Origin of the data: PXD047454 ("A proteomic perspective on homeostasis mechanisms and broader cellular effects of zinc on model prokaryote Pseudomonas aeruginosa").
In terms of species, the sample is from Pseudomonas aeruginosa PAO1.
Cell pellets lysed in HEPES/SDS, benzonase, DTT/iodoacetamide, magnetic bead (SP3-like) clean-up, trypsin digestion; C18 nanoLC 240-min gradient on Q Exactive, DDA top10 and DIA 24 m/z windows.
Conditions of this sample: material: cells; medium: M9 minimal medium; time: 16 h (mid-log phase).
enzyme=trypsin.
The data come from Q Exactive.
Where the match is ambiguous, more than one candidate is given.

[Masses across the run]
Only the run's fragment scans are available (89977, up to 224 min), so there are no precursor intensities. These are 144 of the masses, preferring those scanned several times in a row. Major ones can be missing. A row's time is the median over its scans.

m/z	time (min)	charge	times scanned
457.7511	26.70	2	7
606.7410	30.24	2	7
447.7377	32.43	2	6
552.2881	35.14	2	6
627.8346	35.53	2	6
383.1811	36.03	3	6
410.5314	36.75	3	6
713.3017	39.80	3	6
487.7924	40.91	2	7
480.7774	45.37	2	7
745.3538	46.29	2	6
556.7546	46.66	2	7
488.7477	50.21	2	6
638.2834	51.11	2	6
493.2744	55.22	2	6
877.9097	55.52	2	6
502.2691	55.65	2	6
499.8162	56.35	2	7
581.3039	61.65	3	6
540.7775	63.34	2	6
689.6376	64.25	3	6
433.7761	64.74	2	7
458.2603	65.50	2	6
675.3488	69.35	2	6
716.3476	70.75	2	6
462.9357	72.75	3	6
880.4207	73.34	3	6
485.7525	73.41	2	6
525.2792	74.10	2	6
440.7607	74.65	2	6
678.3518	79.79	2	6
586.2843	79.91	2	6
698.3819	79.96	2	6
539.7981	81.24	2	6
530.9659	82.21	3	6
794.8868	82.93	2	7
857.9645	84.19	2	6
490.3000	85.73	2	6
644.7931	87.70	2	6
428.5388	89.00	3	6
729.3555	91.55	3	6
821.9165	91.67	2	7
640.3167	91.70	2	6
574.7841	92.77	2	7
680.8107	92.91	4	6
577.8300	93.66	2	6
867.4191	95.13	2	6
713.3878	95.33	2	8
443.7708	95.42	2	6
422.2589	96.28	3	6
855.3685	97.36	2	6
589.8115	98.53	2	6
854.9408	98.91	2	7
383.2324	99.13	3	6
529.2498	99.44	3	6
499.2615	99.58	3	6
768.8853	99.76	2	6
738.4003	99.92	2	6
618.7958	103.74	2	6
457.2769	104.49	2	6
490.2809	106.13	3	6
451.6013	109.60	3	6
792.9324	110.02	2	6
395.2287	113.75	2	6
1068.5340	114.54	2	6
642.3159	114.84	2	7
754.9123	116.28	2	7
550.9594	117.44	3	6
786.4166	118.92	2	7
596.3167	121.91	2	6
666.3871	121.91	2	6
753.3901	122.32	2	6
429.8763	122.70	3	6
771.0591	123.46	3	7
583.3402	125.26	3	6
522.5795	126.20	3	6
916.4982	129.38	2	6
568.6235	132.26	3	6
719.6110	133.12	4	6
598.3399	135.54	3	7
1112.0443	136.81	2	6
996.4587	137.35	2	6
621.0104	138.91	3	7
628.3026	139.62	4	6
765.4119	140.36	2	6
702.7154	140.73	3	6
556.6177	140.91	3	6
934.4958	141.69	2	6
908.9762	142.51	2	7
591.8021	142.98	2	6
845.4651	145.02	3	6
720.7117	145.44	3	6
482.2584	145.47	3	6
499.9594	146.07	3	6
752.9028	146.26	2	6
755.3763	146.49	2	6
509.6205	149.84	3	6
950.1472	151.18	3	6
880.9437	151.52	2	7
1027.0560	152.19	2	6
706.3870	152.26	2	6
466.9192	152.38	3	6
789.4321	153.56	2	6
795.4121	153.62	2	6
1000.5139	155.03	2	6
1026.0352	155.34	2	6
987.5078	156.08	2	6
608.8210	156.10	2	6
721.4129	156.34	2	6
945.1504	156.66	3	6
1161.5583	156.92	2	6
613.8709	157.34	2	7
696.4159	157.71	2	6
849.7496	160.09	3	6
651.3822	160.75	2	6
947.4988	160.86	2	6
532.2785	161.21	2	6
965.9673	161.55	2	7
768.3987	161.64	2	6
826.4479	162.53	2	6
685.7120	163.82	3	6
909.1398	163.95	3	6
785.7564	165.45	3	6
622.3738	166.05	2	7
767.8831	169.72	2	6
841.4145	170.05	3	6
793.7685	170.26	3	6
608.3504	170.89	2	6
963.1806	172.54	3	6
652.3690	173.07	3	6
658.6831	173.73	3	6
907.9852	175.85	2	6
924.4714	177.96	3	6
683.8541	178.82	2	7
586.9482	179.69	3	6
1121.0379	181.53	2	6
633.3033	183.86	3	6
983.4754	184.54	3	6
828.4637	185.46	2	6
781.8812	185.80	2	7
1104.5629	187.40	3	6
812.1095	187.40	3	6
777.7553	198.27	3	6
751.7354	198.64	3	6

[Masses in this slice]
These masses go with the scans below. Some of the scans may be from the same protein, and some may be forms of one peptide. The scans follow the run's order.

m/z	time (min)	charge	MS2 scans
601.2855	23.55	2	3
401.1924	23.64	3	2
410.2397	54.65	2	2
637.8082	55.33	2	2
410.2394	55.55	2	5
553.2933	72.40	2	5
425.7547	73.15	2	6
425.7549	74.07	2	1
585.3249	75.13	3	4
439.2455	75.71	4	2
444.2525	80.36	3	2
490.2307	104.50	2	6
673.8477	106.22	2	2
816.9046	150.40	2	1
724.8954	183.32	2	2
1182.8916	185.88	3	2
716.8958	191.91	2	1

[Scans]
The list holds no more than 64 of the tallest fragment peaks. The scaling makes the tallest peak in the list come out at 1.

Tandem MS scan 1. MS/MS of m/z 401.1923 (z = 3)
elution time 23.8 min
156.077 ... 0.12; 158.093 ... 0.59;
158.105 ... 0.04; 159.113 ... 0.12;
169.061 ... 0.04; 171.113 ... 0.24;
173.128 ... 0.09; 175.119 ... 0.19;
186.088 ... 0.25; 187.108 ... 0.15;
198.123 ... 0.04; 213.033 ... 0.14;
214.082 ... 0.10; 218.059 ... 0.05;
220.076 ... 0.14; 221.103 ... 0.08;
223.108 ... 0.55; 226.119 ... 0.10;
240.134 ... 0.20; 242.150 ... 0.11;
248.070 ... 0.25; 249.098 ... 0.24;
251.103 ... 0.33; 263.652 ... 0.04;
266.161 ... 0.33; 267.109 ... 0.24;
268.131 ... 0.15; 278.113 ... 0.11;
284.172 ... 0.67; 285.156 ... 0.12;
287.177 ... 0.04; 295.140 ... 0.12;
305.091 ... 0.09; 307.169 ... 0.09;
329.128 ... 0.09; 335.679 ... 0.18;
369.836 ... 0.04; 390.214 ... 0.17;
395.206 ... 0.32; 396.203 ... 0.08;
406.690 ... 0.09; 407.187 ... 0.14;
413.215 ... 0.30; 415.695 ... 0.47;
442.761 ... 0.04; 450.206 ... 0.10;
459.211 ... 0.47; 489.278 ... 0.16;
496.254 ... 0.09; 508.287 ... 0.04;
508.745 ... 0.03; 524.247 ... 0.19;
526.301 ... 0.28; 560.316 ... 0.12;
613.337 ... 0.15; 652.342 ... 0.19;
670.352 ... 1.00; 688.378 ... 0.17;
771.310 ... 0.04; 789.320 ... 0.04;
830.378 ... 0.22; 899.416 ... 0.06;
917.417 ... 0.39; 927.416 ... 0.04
Match: NAVSC[Carbamidomethyl]GSIEHK
Confidence: 99%
From: 3-methylmercaptopropionyl-CoA dehydrogenase (PA0506, Q9I612)
Peak identities:
a2+ 158.093
int(VS-CO) 159.113
b2-NH3+ 169.061
b2+ 186.088
int(VS) 187.108
int(C[Carbamidomethyl]G) 218.059
int(SC[Carbamidomethyl]-CO) 220.076
int(SC[Carbamidomethyl]) 248.070
int(EH-H2O) 249.098
y4++ 263.652
y2-H2O+ 266.161
int(EH) 267.109
b3-NH3+ 268.131
y2+ 284.172
b3+ 285.156
int(SC[Carbamidomethyl]G) 305.091
y5++ 307.169
y6++ 335.679
y3-H2O+ 395.206
y7-H2O++ 406.690
y7-NH3++ 407.187
y3+ 413.215
y7++ 415.695
y8-H2O++ 450.206
y8++ 459.211
y4-H2O+ 508.287
y9++ 508.745
y4+ 526.301
y5+ 613.337
y6-H2O+ 652.342
y6+ 670.352
y7+ 830.378
y8+ 917.417
Probable second peptide in the scan: LGAAVGASR [z=2] - b2+ 171.113, y1+ 175.119, b3+ 242.150, y5+ 489.278, y6+ 560.316, y8+ 688.378

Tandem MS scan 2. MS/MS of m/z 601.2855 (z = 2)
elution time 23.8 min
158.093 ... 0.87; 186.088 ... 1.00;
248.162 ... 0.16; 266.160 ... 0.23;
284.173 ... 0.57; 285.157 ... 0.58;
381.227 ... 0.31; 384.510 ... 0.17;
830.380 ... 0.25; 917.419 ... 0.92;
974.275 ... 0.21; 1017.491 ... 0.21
The same neutral mass as scan 1, at another charge and at about the same time. Shared peaks include scan 1's b2+, b3+, y2+, y7+ and y8+.
Match: NAVSC[Carbamidomethyl]GSIEHK
Confidence: 90%
From: 3-methylmercaptopropionyl-CoA dehydrogenase (PA0506, Q9I612)
Peak identities:
a2+ 158.093
b2+ 186.088
y2-H2O+ 266.160
y2+ 284.173
b3+ 285.157
y7+ 830.380
y8+ 917.419

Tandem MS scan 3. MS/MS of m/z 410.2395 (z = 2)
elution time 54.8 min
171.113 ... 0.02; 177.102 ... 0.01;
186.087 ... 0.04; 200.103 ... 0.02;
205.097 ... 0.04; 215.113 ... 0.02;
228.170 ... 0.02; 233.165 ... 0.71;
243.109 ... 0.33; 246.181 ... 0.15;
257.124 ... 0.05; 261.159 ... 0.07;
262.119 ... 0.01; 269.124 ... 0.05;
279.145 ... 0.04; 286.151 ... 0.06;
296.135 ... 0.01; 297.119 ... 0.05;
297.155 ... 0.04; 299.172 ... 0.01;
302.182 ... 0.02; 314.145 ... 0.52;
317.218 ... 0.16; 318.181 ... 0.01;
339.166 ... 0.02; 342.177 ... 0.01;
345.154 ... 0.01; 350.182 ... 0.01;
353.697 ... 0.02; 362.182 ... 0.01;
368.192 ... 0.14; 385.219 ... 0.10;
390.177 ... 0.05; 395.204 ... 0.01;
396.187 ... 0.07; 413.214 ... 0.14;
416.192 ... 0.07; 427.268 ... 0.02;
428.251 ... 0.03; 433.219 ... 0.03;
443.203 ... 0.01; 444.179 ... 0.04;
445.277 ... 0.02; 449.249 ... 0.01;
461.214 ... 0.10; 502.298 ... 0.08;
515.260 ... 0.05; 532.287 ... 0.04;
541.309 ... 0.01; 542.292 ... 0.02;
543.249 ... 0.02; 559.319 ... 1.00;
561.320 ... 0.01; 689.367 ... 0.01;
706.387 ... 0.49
Match: LFGGQAVK
Confidence: 99%
From: Large ribosomal subunit protein bL27 (rpmA, Q9HVL7)
Peak identities:
int(AV) 171.113
int(FG-CO) 177.102
int(GQ) 186.087
int(QA) 200.103
int(FG) 205.097
y2-H2O+ 228.170
a2+ 233.165
int(GGQ) 243.109
y2+ 246.181
int(GQA) 257.124
b2+ 261.159
int(FGG) 262.119
int(QAV) 299.172
int(GGQA) 314.145
y3+ 317.218
b3+ 318.181
y7++ 353.697
int(FGGQ) 390.177
y4-H2O+ 427.268
y4-NH3+ 428.251
y4+ 445.277
y5+ 502.298
y6-NH3+ 542.292
y6+ 559.319
y7-NH3+ 689.367
y7+ 706.387

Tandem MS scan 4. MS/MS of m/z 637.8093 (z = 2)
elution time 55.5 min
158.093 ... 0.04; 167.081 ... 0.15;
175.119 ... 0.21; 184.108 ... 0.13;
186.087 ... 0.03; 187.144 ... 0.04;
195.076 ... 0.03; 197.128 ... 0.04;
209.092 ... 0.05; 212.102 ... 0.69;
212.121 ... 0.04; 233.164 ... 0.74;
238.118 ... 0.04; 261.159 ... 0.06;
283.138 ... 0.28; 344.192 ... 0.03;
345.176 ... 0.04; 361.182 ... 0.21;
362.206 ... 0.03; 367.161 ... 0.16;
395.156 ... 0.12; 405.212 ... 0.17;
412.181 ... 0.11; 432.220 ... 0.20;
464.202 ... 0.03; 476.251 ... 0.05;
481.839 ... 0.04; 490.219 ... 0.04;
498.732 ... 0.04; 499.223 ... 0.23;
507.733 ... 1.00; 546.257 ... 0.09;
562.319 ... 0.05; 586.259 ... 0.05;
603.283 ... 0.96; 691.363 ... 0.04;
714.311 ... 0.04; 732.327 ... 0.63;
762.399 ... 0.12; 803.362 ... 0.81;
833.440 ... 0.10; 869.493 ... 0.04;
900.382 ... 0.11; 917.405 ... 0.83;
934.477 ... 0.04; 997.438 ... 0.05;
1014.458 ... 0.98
Match: FLPNAEGNAGER
Confidence: 99%
From: 3-methylmercaptopropionyl-CoA dehydrogenase (PA0506, Q9I612)
Peak identities:
y1-NH3+ 158.093
y1+ 175.119
int(PN-CO) 184.108
int(NA) 186.087
int(PN) 212.102
a2+ 233.164
b2+ 261.159
int(PNA) 283.138
y3+ 361.182
int(PNAE) 412.181
y4+ 432.220
y10-H2O++ 498.732
y10-NH3++ 499.223
y10++ 507.733
y5+ 546.257
y6-NH3+ 586.259
y6+ 603.283
y7-H2O+ 714.311
y7+ 732.327
y8+ 803.362
y9-NH3+ 900.382
y9+ 917.405
y10-NH3+ 997.438
y10+ 1014.458
Probable second peptide in the scan: EPLTAAETVQSK [z=2] - y5+ 562.319, y6+ 691.363, y7+ 762.399, y8+ 833.440, y9+ 934.477

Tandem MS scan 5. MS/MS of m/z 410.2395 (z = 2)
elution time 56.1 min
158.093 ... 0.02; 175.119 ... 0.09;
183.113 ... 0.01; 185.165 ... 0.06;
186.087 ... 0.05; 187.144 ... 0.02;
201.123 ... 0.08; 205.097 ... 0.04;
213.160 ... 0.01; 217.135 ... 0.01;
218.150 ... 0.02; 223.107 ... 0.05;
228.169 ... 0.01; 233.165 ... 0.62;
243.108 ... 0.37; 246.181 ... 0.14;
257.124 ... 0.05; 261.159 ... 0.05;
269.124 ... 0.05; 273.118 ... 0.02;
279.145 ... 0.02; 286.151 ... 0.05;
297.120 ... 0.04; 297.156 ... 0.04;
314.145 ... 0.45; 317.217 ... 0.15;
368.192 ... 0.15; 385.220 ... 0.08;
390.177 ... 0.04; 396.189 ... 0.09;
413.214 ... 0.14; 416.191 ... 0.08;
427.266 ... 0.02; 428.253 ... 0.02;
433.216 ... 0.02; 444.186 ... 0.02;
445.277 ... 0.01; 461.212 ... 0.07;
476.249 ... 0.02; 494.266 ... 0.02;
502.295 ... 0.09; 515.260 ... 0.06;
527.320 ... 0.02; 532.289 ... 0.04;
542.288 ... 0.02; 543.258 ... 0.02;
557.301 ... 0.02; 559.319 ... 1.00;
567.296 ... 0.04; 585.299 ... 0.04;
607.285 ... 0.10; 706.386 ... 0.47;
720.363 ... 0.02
Same precursor as scan 3. Recurring here: scan 3's b2+, y2+, y3+, y4+, y5+, y6+ and y7+.
Match: LFGGQAVK
Confidence: 99%
From: Large ribosomal subunit protein bL27 (rpmA, Q9HVL7)
Peak identities:
int(GQ-CO) 158.093
int(GQ) 186.087
int(FG) 205.097
y2-H2O+ 228.169
a2+ 233.165
int(GGQ) 243.108
y2+ 246.181
int(GQA) 257.124
b2+ 261.159
int(GGQA) 314.145
y3+ 317.217
int(FGGQ) 390.177
y4-H2O+ 427.266
y4-NH3+ 428.253
y4+ 445.277
y5+ 502.295
y6-NH3+ 542.288
y6+ 559.319
y7+ 706.386

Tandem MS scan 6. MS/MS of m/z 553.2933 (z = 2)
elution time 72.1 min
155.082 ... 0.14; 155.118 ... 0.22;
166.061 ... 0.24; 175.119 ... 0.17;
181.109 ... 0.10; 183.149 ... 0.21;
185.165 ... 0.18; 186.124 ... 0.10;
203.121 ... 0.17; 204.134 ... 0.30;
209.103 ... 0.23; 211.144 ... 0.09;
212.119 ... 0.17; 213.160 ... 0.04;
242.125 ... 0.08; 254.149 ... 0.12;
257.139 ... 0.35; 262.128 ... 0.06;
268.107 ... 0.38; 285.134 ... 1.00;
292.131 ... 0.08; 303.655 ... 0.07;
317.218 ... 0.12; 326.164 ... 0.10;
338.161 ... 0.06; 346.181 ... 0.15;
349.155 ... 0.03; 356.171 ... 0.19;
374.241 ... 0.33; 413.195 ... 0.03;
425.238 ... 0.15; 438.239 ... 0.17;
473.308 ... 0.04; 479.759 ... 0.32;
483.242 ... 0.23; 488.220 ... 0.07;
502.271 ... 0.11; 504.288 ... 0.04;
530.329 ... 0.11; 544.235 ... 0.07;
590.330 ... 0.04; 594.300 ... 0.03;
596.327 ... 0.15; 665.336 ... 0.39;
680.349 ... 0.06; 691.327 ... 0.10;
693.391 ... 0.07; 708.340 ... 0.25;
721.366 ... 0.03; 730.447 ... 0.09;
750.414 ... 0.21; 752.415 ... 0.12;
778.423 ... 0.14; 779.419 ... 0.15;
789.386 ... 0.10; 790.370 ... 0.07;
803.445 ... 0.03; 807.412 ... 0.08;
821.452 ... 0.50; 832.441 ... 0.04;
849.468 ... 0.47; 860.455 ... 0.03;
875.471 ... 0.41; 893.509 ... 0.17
Match: FHAGYGVGLGK
Confidence: 99%
From: Large ribosomal subunit protein bL27 (rpmA, Q9HVL7)
Peak identities:
y2-H2O+ 186.124
y2+ 204.134
a2+ 257.139
b2+ 285.134
int(AGY) 292.131
y3+ 317.218
b3-H2O+ 338.161
b3+ 356.171
y4+ 374.241
b4+ 413.195
y5+ 473.308
y10++ 479.759
y6+ 530.329
y7+ 693.391
y8+ 750.414
y9+ 821.452
Probable second peptide in the scan: HAASLNGGVPGVLHGNR [z=3] - y1+ 175.119, b2+ 209.103, y3+ 346.181, y4+ 483.242, b6+ 594.300, y5+ 596.327, b8+ 708.340, y7+ 752.415, b9+ 807.412, y8+ 849.468

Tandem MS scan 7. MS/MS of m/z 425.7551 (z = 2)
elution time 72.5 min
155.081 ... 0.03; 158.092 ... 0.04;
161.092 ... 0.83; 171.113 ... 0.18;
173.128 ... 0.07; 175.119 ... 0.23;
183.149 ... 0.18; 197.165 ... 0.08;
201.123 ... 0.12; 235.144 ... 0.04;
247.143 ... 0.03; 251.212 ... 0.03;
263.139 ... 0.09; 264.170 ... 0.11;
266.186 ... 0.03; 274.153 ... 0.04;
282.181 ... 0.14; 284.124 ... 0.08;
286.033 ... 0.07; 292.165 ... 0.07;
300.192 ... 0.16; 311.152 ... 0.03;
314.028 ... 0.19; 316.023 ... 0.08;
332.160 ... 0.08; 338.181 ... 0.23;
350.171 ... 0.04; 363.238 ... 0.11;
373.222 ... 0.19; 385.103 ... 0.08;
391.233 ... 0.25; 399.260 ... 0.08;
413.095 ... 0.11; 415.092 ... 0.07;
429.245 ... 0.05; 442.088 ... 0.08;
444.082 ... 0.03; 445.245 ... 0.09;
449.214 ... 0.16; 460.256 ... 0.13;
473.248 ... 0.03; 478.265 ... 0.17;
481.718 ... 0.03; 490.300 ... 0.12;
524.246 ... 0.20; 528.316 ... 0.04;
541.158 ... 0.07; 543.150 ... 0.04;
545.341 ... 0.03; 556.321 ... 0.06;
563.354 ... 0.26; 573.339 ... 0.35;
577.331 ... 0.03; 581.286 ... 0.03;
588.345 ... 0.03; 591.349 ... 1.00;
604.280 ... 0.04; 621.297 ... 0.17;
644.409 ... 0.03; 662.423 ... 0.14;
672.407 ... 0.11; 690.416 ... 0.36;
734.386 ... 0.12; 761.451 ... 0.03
Match: KYVSIVAA
Confidence: 99%
From: Large ribosomal subunit protein bL27 (rpmA, Q9HVL7)
Peak identities:
y2+ 161.092
int(VA) 171.113
int(SI-CO) 173.128
int(SI) 201.123
int(YV-CO) 235.144
int(YV) 263.139
a2+ 264.170
b2-H2O+ 274.153
int(VSI-H2O) 282.181
b2+ 292.165
int(VSI) 300.192
int(YVS-H2O) 332.160
int(YVS) 350.171
a3+ 363.238
b3-H2O+ 373.222
b3+ 391.233
int(VSIV) 399.260
b4-H2O+ 460.256
b4+ 478.265
a5+ 563.354
b5-H2O+ 573.339
b5+ 591.349
a6+ 662.423
b6-H2O+ 672.407
b6+ 690.416
b7+ 761.451

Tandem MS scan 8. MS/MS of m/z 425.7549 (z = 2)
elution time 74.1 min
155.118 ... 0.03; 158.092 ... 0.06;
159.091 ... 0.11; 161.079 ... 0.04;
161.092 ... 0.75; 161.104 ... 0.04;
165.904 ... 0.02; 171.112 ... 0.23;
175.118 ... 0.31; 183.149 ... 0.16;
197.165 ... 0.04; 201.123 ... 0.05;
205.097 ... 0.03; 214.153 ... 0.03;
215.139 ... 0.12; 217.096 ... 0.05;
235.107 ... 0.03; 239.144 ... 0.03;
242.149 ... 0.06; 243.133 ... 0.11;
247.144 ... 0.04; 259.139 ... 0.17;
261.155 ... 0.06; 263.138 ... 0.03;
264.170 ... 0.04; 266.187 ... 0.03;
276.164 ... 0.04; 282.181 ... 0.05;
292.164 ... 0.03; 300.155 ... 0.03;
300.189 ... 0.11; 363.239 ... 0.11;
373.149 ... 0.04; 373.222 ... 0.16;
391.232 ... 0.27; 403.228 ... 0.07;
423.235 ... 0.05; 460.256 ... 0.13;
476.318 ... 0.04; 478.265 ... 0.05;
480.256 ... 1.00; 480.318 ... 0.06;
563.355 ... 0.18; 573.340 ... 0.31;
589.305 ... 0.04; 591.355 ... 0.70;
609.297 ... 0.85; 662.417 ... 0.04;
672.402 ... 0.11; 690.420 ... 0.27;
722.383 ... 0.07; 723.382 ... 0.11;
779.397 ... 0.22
Same precursor as scan 7, but 2 min later. Shared peaks include scan 7's b2+, b3+, b4+, b5+, b6+ and y2+.
Match: KYVSIVAA
Confidence: 99%
From: Large ribosomal subunit protein bL27 (rpmA, Q9HVL7)
Peak identities:
y2+ 161.092
a2+ 264.170
int(VSI-H2O) 282.181
b2+ 292.164
int(VSI) 300.189
a3+ 363.239
b3-H2O+ 373.222
b3+ 391.232
b4-H2O+ 460.256
b4+ 478.265
a5+ 563.355
b5-H2O+ 573.340
b5+ 591.355
a6+ 662.417
b6-H2O+ 672.402
b6+ 690.420
Probable second peptide in the scan: AGLEGFTR [z=2] - y1+ 175.118, b3+ 242.149, y2+ 276.164, y3+ 423.235, y4+ 480.256, y5+ 609.297, y6+ 722.383, y7+ 779.397

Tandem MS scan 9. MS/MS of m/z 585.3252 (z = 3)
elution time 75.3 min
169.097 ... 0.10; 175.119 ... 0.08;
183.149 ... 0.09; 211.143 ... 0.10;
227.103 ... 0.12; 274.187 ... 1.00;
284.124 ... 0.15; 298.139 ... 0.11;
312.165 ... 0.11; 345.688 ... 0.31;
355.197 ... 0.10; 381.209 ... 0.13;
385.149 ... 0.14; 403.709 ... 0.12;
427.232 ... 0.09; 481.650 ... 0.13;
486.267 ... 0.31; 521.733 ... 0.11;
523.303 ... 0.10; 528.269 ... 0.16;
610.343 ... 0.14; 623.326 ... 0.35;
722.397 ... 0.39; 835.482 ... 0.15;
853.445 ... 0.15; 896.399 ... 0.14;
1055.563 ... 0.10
Match: APEKPADPIIVHPDVR
Confidence: 99%
From: 3-methylmercaptopropionyl-CoA dehydrogenase (PA0506, Q9I612)
Peak identities:
b2+ 169.097
y1+ 175.119
int(PI-CO) 183.149
int(PI) 211.143
int(PE) 227.103
y2+ 274.187
int(PAD) 284.124
b3+ 298.139
y5++ 312.165
int(PEK) 355.197
b8++ 403.709
y4+ 486.267
y5+ 623.326
y6+ 722.397
y7+ 835.482

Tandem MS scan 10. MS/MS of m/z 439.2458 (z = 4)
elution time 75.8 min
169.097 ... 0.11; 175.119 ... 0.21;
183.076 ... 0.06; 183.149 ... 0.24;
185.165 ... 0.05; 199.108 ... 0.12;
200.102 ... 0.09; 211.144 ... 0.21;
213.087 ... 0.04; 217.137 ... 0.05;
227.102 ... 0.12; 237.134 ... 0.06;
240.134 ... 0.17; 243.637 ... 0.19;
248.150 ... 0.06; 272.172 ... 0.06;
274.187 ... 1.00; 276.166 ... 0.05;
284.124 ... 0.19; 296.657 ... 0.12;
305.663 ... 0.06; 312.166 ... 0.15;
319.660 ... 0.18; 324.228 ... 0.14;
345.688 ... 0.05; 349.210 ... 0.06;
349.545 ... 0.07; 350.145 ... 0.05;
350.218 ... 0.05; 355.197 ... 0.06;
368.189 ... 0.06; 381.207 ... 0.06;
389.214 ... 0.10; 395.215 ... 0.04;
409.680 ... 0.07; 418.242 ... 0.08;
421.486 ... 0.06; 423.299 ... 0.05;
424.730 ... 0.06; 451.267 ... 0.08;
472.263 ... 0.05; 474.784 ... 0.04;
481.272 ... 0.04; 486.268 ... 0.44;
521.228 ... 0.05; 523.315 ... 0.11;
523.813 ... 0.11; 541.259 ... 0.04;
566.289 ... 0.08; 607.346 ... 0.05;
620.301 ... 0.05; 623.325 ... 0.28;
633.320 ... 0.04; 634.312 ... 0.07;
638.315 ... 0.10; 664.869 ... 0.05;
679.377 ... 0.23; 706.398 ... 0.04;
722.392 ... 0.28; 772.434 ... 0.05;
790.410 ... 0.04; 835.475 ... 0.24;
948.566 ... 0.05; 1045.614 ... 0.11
Same neutral mass as scan 9, in a different charge state. Shared peaks include scan 9's b2+, y1+, y2+, y4+, y5+, y5++, y6+ and y7+.
Match: APEKPADPIIVHPDVR
Confidence: 95%
From: 3-methylmercaptopropionyl-CoA dehydrogenase (PA0506, Q9I612)
Peak identities:
b2+ 169.097
y1+ 175.119
int(PI-CO) 183.149
int(PE-CO) 199.108
int(PI) 211.144
int(DP) 213.087
int(PE) 227.102
int(VH) 237.134
y4++ 243.637
y2+ 274.187
int(PAD) 284.124
y5++ 312.166
int(PII) 324.228
y9+++ 349.210
y9+++ M+1 349.545
int(HPD) 350.145
int(IVH) 350.218
int(PEK) 355.197
y3+ 389.214
y7++ 418.242
y15++++ 421.486
int(PIIV) 423.299
y8++ 474.784
y4+ 486.268
y9++ 523.315
y9++ M+1 523.813
int(PADPII) 607.346
y5+ 623.325
int(PEKPAD) 638.315
y12++ 664.869
y6+ 722.392
y7+ 835.475
y8+ 948.566
y9+ 1045.614

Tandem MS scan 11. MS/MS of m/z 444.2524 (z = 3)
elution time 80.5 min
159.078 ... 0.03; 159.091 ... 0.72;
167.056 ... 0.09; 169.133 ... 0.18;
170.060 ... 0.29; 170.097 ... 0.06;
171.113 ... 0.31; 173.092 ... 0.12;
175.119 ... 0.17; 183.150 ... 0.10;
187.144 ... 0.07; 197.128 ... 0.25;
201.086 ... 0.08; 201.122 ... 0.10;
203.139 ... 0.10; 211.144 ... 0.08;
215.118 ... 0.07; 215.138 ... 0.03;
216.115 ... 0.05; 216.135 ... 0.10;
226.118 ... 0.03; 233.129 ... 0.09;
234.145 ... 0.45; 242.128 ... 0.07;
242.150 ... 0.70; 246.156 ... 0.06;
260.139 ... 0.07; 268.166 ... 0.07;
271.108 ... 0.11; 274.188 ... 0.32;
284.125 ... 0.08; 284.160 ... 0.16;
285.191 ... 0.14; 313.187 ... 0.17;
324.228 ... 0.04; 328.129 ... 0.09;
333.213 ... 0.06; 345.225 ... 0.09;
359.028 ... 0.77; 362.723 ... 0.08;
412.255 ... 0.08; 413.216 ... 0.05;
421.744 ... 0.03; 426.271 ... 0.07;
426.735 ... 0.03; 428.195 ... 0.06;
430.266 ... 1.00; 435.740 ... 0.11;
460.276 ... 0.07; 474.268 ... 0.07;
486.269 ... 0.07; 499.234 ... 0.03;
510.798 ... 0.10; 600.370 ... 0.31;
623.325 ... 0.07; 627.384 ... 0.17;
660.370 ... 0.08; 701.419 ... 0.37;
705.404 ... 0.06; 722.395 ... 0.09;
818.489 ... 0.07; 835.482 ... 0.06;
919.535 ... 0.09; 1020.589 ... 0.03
Match: VADPIIVHPDVR
Confidence: 80%
From: a variant or close relative of 3-methylmercaptopropionyl-CoA dehydrogenase (PA0506, Q9I612), if the peptide is right
Peak identities:
b2+ 171.113
y1+ 175.119
y2+ 274.188
y4+ 486.269
y5+ 623.325
y6+ 722.395
y7+ 835.482

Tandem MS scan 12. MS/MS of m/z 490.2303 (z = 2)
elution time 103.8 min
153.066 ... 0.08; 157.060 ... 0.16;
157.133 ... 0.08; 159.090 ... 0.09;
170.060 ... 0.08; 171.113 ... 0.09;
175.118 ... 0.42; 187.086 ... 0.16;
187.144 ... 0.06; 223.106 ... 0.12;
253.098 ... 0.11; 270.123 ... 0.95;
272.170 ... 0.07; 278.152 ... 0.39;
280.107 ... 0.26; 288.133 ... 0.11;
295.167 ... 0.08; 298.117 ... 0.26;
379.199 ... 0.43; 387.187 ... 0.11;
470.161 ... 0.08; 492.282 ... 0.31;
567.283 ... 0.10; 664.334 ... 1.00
Match: EWGDLTMK
Confidence: 99%
From: 3-methylmercaptopropionyl-CoA dehydrogenase (PA0506, Q9I612)
Peak identities:
Imm-W 159.090
y2+ 278.152
a2+ 288.133
b2-H2O+ 298.117
y3+ 379.199
int(GDLT) 387.187
b4-H2O+ 470.161
y4+ 492.282
y6+ 664.334

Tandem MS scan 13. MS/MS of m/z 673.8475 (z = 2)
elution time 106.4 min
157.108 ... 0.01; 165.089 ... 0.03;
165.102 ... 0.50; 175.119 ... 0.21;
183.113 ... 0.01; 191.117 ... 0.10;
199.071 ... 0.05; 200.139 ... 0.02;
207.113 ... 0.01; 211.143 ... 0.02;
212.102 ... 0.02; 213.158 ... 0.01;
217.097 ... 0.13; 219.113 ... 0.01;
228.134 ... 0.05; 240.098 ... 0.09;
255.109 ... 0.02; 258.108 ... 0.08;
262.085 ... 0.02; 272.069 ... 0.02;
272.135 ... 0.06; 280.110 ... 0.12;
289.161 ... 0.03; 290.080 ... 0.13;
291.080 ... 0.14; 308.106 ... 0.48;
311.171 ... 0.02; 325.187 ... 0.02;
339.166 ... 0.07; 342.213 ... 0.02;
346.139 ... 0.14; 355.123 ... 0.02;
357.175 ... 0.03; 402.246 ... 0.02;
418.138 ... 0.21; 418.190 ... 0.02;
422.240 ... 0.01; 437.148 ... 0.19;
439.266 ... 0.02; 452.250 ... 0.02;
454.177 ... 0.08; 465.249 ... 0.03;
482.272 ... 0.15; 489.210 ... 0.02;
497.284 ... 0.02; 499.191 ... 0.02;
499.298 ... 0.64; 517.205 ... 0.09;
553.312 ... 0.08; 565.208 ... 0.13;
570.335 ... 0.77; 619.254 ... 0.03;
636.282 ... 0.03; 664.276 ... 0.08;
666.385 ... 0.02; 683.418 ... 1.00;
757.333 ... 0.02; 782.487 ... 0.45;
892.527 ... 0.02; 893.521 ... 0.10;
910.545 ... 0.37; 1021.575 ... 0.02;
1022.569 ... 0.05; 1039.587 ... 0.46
Match: FC[Carbamidomethyl]EQVIAPLNR
Confidence: 80%
Also possible: FC[Carbamidomethyl]EQVLAPLNR - 20%
The sequence fits with Ile and with Leu.
From: 3-methylmercaptopropionyl-CoA dehydrogenase (PA0506, Q9I612)
Peak identities under the best match:
y1-H2O+ 157.108
y1+ 175.119
int(QV-CO) 200.139
int(PL) 211.143
int(VI) 213.158
int(QV) 228.134
int(EQ-H2O) 240.098
int(EQ) 258.108
int(C[Carbamidomethyl]E-CO) 262.085
int(C[Carbamidomethyl]E-H2O) 272.069
y2-NH3+ 272.135
a2+ 280.110
y2+ 289.161
int(C[Carbamidomethyl]E) 290.080
b2+ 308.106
int(PLN) 325.187
int(EQV-H2O) 339.166
y6++ 342.213
int(EQV) 357.175
y3+ 402.246
int(C[Carbamidomethyl]EQ) 418.138
b3+ 437.148
y4-NH3+ 482.272
y4+ 499.298
int(C[Carbamidomethyl]EQV) 517.205
y5-NH3+ 553.312
b4+ 565.208
y5+ 570.335
a5+ 636.282
b5+ 664.276
y6+ 683.418
y7+ 782.487
y8-NH3+ 893.521
y8+ 910.545
y9-H2O+ 1021.575
y9-NH3+ 1022.569
y9+ 1039.587

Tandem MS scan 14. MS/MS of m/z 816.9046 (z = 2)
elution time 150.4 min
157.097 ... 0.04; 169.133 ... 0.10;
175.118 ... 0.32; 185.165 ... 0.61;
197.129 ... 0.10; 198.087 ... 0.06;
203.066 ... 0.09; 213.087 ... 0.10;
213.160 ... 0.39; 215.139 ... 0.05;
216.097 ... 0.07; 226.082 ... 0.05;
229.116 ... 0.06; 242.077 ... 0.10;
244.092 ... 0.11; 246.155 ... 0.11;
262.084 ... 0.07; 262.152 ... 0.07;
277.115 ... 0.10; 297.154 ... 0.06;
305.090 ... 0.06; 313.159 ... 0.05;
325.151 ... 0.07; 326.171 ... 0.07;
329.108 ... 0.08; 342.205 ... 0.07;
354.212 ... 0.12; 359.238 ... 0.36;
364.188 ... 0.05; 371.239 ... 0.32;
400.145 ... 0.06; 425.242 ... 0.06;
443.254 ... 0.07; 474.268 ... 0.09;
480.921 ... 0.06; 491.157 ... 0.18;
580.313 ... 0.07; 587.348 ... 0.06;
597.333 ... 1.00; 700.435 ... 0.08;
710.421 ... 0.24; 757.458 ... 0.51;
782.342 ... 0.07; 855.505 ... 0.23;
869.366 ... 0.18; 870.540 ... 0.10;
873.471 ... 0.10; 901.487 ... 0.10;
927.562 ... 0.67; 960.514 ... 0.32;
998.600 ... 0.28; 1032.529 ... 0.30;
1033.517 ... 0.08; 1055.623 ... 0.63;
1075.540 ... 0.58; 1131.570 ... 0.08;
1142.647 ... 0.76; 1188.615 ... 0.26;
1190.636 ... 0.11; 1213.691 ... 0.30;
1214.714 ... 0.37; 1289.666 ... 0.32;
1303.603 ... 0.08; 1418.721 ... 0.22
Match: DSGC[Carbamidomethyl]ASGAGLGLLDIAR
Confidence: 99%
From: ATP-binding protein (PA0171, Q9I6W1)
Peak identities:
y1+ 175.118
int(ASG-H2O) 198.087
b2+ 203.066
int(ASG) 216.097
b3-H2O+ 242.077
y2+ 246.155
int(SGC[Carbamidomethyl]) 305.090
y3+ 359.238
y4+ 474.268
b5+ 491.157
y5+ 587.348
y6+ 700.435
y7+ 757.458
y8+ 870.540
y9+ 927.562
y10+ 998.600
y11+ 1055.623
y12+ 1142.647
y13+ 1213.691
Probable second peptide in the scan: LVETLDSYIPEPVR [z=2] - b2+ 213.160, b3+ 342.205, y3+ 371.239, y5+ 597.333, y6+ 710.421, y8+ 960.514, y9+ 1075.540, y11+ 1289.666, y12+ 1418.721

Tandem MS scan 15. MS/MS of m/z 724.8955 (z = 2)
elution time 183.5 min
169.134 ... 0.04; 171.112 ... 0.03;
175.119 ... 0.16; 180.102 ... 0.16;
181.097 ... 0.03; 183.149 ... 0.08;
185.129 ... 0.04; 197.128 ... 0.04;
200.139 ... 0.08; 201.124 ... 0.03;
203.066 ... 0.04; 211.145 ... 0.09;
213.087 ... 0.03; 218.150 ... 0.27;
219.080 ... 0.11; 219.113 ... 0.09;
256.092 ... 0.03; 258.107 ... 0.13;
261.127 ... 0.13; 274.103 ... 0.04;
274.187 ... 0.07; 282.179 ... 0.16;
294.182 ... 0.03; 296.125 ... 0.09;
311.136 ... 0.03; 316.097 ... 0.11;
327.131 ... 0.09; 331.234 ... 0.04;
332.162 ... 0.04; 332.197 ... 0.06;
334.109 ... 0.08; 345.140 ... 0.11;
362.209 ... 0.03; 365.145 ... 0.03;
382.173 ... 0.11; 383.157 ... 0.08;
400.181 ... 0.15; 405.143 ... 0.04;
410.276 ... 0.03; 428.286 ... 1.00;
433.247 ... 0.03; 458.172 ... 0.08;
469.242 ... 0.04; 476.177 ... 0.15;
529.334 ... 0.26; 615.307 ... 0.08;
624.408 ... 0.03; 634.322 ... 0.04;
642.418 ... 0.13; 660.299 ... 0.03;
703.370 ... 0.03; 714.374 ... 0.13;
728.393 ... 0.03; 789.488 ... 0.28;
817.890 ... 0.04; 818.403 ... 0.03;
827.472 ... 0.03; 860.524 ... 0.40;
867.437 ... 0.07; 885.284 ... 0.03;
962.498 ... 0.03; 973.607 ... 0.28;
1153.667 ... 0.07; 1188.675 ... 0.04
Match: AADSMLAFLTPIAK
Confidence: 99%
From: 3-methylmercaptopropionyl-CoA dehydrogenase (PA0506, Q9I612)
Peak identities:
int(PI-CO) 183.149
int(LA) 185.129
y2-H2O+ 200.139
y2-NH3+ 201.124
int(DS) 203.066
int(PI) 211.145
y2+ 218.150
int(SM) 219.080
int(AF) 219.113
int(ADS-H2O) 256.092
b3+ 258.107
int(ADS) 274.103
int(PIA) 282.179
int(DSM-H2O) 316.097
b4-H2O+ 327.131
y3+ 331.234
int(SML) 332.162
int(LAF) 332.197
int(DSM) 334.109
b4+ 345.140
int(FLT) 362.209
int(ADSM) 405.143
y4-H2O+ 410.276
y4+ 428.286
int(AFLT) 433.247
b5-H2O+ 458.172
b5+ 476.177
y5+ 529.334
y6-H2O+ 624.408
y6+ 642.418
b7+ 660.299
y7+ 789.488
y8+ 860.524
y9+ 973.607

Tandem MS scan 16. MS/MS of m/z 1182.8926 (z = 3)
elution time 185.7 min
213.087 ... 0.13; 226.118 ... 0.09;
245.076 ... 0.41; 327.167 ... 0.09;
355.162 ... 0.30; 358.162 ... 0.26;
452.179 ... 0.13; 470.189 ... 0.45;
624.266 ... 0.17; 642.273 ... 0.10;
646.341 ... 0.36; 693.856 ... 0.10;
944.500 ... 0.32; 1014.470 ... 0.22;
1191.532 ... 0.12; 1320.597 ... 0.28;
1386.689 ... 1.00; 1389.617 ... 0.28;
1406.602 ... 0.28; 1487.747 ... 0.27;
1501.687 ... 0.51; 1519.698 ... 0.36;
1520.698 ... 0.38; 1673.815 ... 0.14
Match: DELLGYEAHYQSLPGAEDATPDMVNAILEEGAK
Confidence: 90%
From: 3-methylmercaptopropionyl-CoA dehydrogenase (PA0506, Q9I612)
Peak identities:
int(PD) 213.087
int(PGA) 226.118
b2+ 245.076
int(PGAE) 355.162
b3+ 358.162
int(PGAED) 470.189
y6+ 646.341
y13++ 693.856
y9+ 944.500
y20++ 1014.470
b10+ 1191.532
y13+ 1386.689
b12-NH3+ 1389.617
b12+ 1406.602
y14+ 1487.747
b13-H2O+ 1501.687
b13+ 1519.698
b13+ M+1 1520.698
y16+ 1673.815

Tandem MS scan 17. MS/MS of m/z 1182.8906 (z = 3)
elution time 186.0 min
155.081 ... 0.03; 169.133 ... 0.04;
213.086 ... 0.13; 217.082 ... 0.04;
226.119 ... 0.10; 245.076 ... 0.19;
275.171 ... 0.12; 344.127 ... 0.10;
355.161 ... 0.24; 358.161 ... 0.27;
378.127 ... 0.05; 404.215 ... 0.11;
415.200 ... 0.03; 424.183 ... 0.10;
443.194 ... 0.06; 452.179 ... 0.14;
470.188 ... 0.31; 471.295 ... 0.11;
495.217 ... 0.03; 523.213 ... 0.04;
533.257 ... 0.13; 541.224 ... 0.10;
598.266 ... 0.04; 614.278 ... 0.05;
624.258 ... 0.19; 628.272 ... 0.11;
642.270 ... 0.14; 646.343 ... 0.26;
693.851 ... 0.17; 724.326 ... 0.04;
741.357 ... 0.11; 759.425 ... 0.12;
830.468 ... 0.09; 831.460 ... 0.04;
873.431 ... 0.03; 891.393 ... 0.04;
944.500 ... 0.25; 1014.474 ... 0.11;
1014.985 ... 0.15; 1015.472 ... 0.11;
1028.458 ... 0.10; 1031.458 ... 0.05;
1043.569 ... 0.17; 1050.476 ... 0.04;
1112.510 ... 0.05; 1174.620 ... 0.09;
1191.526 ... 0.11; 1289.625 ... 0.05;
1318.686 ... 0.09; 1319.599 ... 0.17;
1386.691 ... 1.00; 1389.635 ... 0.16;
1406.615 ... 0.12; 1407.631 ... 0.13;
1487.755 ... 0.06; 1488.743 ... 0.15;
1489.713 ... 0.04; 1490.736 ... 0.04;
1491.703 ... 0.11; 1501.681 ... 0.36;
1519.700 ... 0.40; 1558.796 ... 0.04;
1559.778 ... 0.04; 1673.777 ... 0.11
Same precursor as scan 16 and at about the same time. The peaks in common include that scan's b12+, b13+, y6+, y9+, y13+, y13++, y14+ and y20++.
Match: DELLGYEAHYQSLPGAEDATPDMVNAILEEGAK
Confidence: 99%
From: 3-methylmercaptopropionyl-CoA dehydrogenase (PA0506, Q9I612)
Peak identities:
int(PG) 155.081
int(PD) 213.086
a2+ 217.082
int(PGA) 226.119
b2+ 245.076
y3+ 275.171
int(PDM) 344.127
int(PGAE) 355.161
b3+ 358.161
y4+ 404.215
int(PDMV) 443.194
int(PGAED) 470.188
y5+ 533.257
int(PGAEDA) 541.224
int(PDMVNA) 628.272
y6+ 646.343
y13++ 693.851
y7+ 759.425
y8+ 830.468
b8+ 891.393
y9+ 944.500
y20++ 1014.474
b9+ 1028.458
y10+ 1043.569
y11+ 1174.620
b10+ 1191.526
y12+ 1289.625
b11+ 1319.599
y13+ 1386.691
b12+ 1406.615
y14+ 1487.755
a13+ 1491.703
b13-H2O+ 1501.681
b13+ 1519.700
y15+ 1558.796
b15+ 1673.777

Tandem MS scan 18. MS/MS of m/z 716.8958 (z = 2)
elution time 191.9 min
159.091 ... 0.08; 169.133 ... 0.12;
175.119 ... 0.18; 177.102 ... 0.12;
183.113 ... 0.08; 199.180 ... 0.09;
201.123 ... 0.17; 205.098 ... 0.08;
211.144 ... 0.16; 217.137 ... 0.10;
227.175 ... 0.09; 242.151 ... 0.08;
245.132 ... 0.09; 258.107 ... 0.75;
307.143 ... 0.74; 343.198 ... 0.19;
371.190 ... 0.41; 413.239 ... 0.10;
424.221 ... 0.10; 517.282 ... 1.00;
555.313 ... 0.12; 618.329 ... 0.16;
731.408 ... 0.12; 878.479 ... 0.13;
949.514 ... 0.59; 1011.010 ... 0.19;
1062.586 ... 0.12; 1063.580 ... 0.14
Match: AADLLAFLTPIC[Carbamidomethyl]K
Confidence: 99%
From: a variant or close relative of 3-methylmercaptopropionyl-CoA dehydrogenase (PA0506, Q9I612)
Peak identities:
int(LL-CO) 199.180
int(PI) 211.144
int(LL) 227.175
b3+ 258.107
y2+ 307.143
a4+ 343.198
b4+ 371.190
int(ADLL) 413.239
y4+ 517.282
b6+ 555.313
y5+ 618.329
y6+ 731.408
y7+ 878.479
y8+ 949.514
y9+ 1062.586
y9+ M+1 1063.580

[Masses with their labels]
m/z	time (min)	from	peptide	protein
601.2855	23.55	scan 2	NAVSC[Carbamidomethyl]GSIEHK	3-methylmercaptopropionyl-CoA dehydrogenase (Q9I612)
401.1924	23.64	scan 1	NAVSC[Carbamidomethyl]GSIEHK	3-methylmercaptopropionyl-CoA dehydrogenase (Q9I612)
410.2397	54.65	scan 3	LFGGQAVK	rpmA
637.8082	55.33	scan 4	FLPNAEGNAGER	3-methylmercaptopropionyl-CoA dehydrogenase (Q9I612)
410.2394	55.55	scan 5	LFGGQAVK	rpmA
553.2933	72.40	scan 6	FHAGYGVGLGK	rpmA
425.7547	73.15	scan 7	KYVSIVAA	rpmA
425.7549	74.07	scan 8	KYVSIVAA	rpmA
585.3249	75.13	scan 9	APEKPADPIIVHPDVR	3-methylmercaptopropionyl-CoA dehydrogenase (Q9I612)
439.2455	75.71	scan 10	APEKPADPIIVHPDVR	3-methylmercaptopropionyl-CoA dehydrogenase (Q9I612)
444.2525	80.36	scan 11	VADPIIVHPDVR (uncertain)	a variant or close relative of 3-methylmercaptopropionyl-CoA dehydrogenase (Q9I612), if the peptide is right
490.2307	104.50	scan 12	EWGDLTMK	3-methylmercaptopropionyl-CoA dehydrogenase (Q9I612)
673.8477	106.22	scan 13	FC[Carbamidomethyl]EQVIAPLNR (I or L uncertain)	3-methylmercaptopropionyl-CoA dehydrogenase (Q9I612)
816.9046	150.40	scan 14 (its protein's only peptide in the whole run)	DSGC[Carbamidomethyl]ASGAGLGLLDIAR	ATP-binding protein (Q9I6W1) (rests on one peptide)
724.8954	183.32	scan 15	AADSMLAFLTPIAK	3-methylmercaptopropionyl-CoA dehydrogenase (Q9I612)
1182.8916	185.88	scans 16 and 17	DELLGYEAHYQSLPGAEDATPDMVNAILEEGAK	3-methylmercaptopropionyl-CoA dehydrogenase (Q9I612)
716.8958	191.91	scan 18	AADLLAFLTPIC[Carbamidomethyl]K	a variant or close relative of 3-methylmercaptopropionyl-CoA dehydrogenase (Q9I612)

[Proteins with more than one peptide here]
- Scans 1, 2, 4, 9, 10, 12, 13, 15, 16, 17 and 18: 8 peptides of 3-methylmercaptopropionyl-CoA dehydrogenase (PA0506, Q9I612) or of its close relatives. Scan 11 may belong here too.
- Scans 3, 5, 6, 7 and 8: 3 peptides of Large ribosomal subunit protein bL27 (rpmA, Q9HVL7). These scans cover residues 25-32, 45-55 and 78-85 of its 85 residues.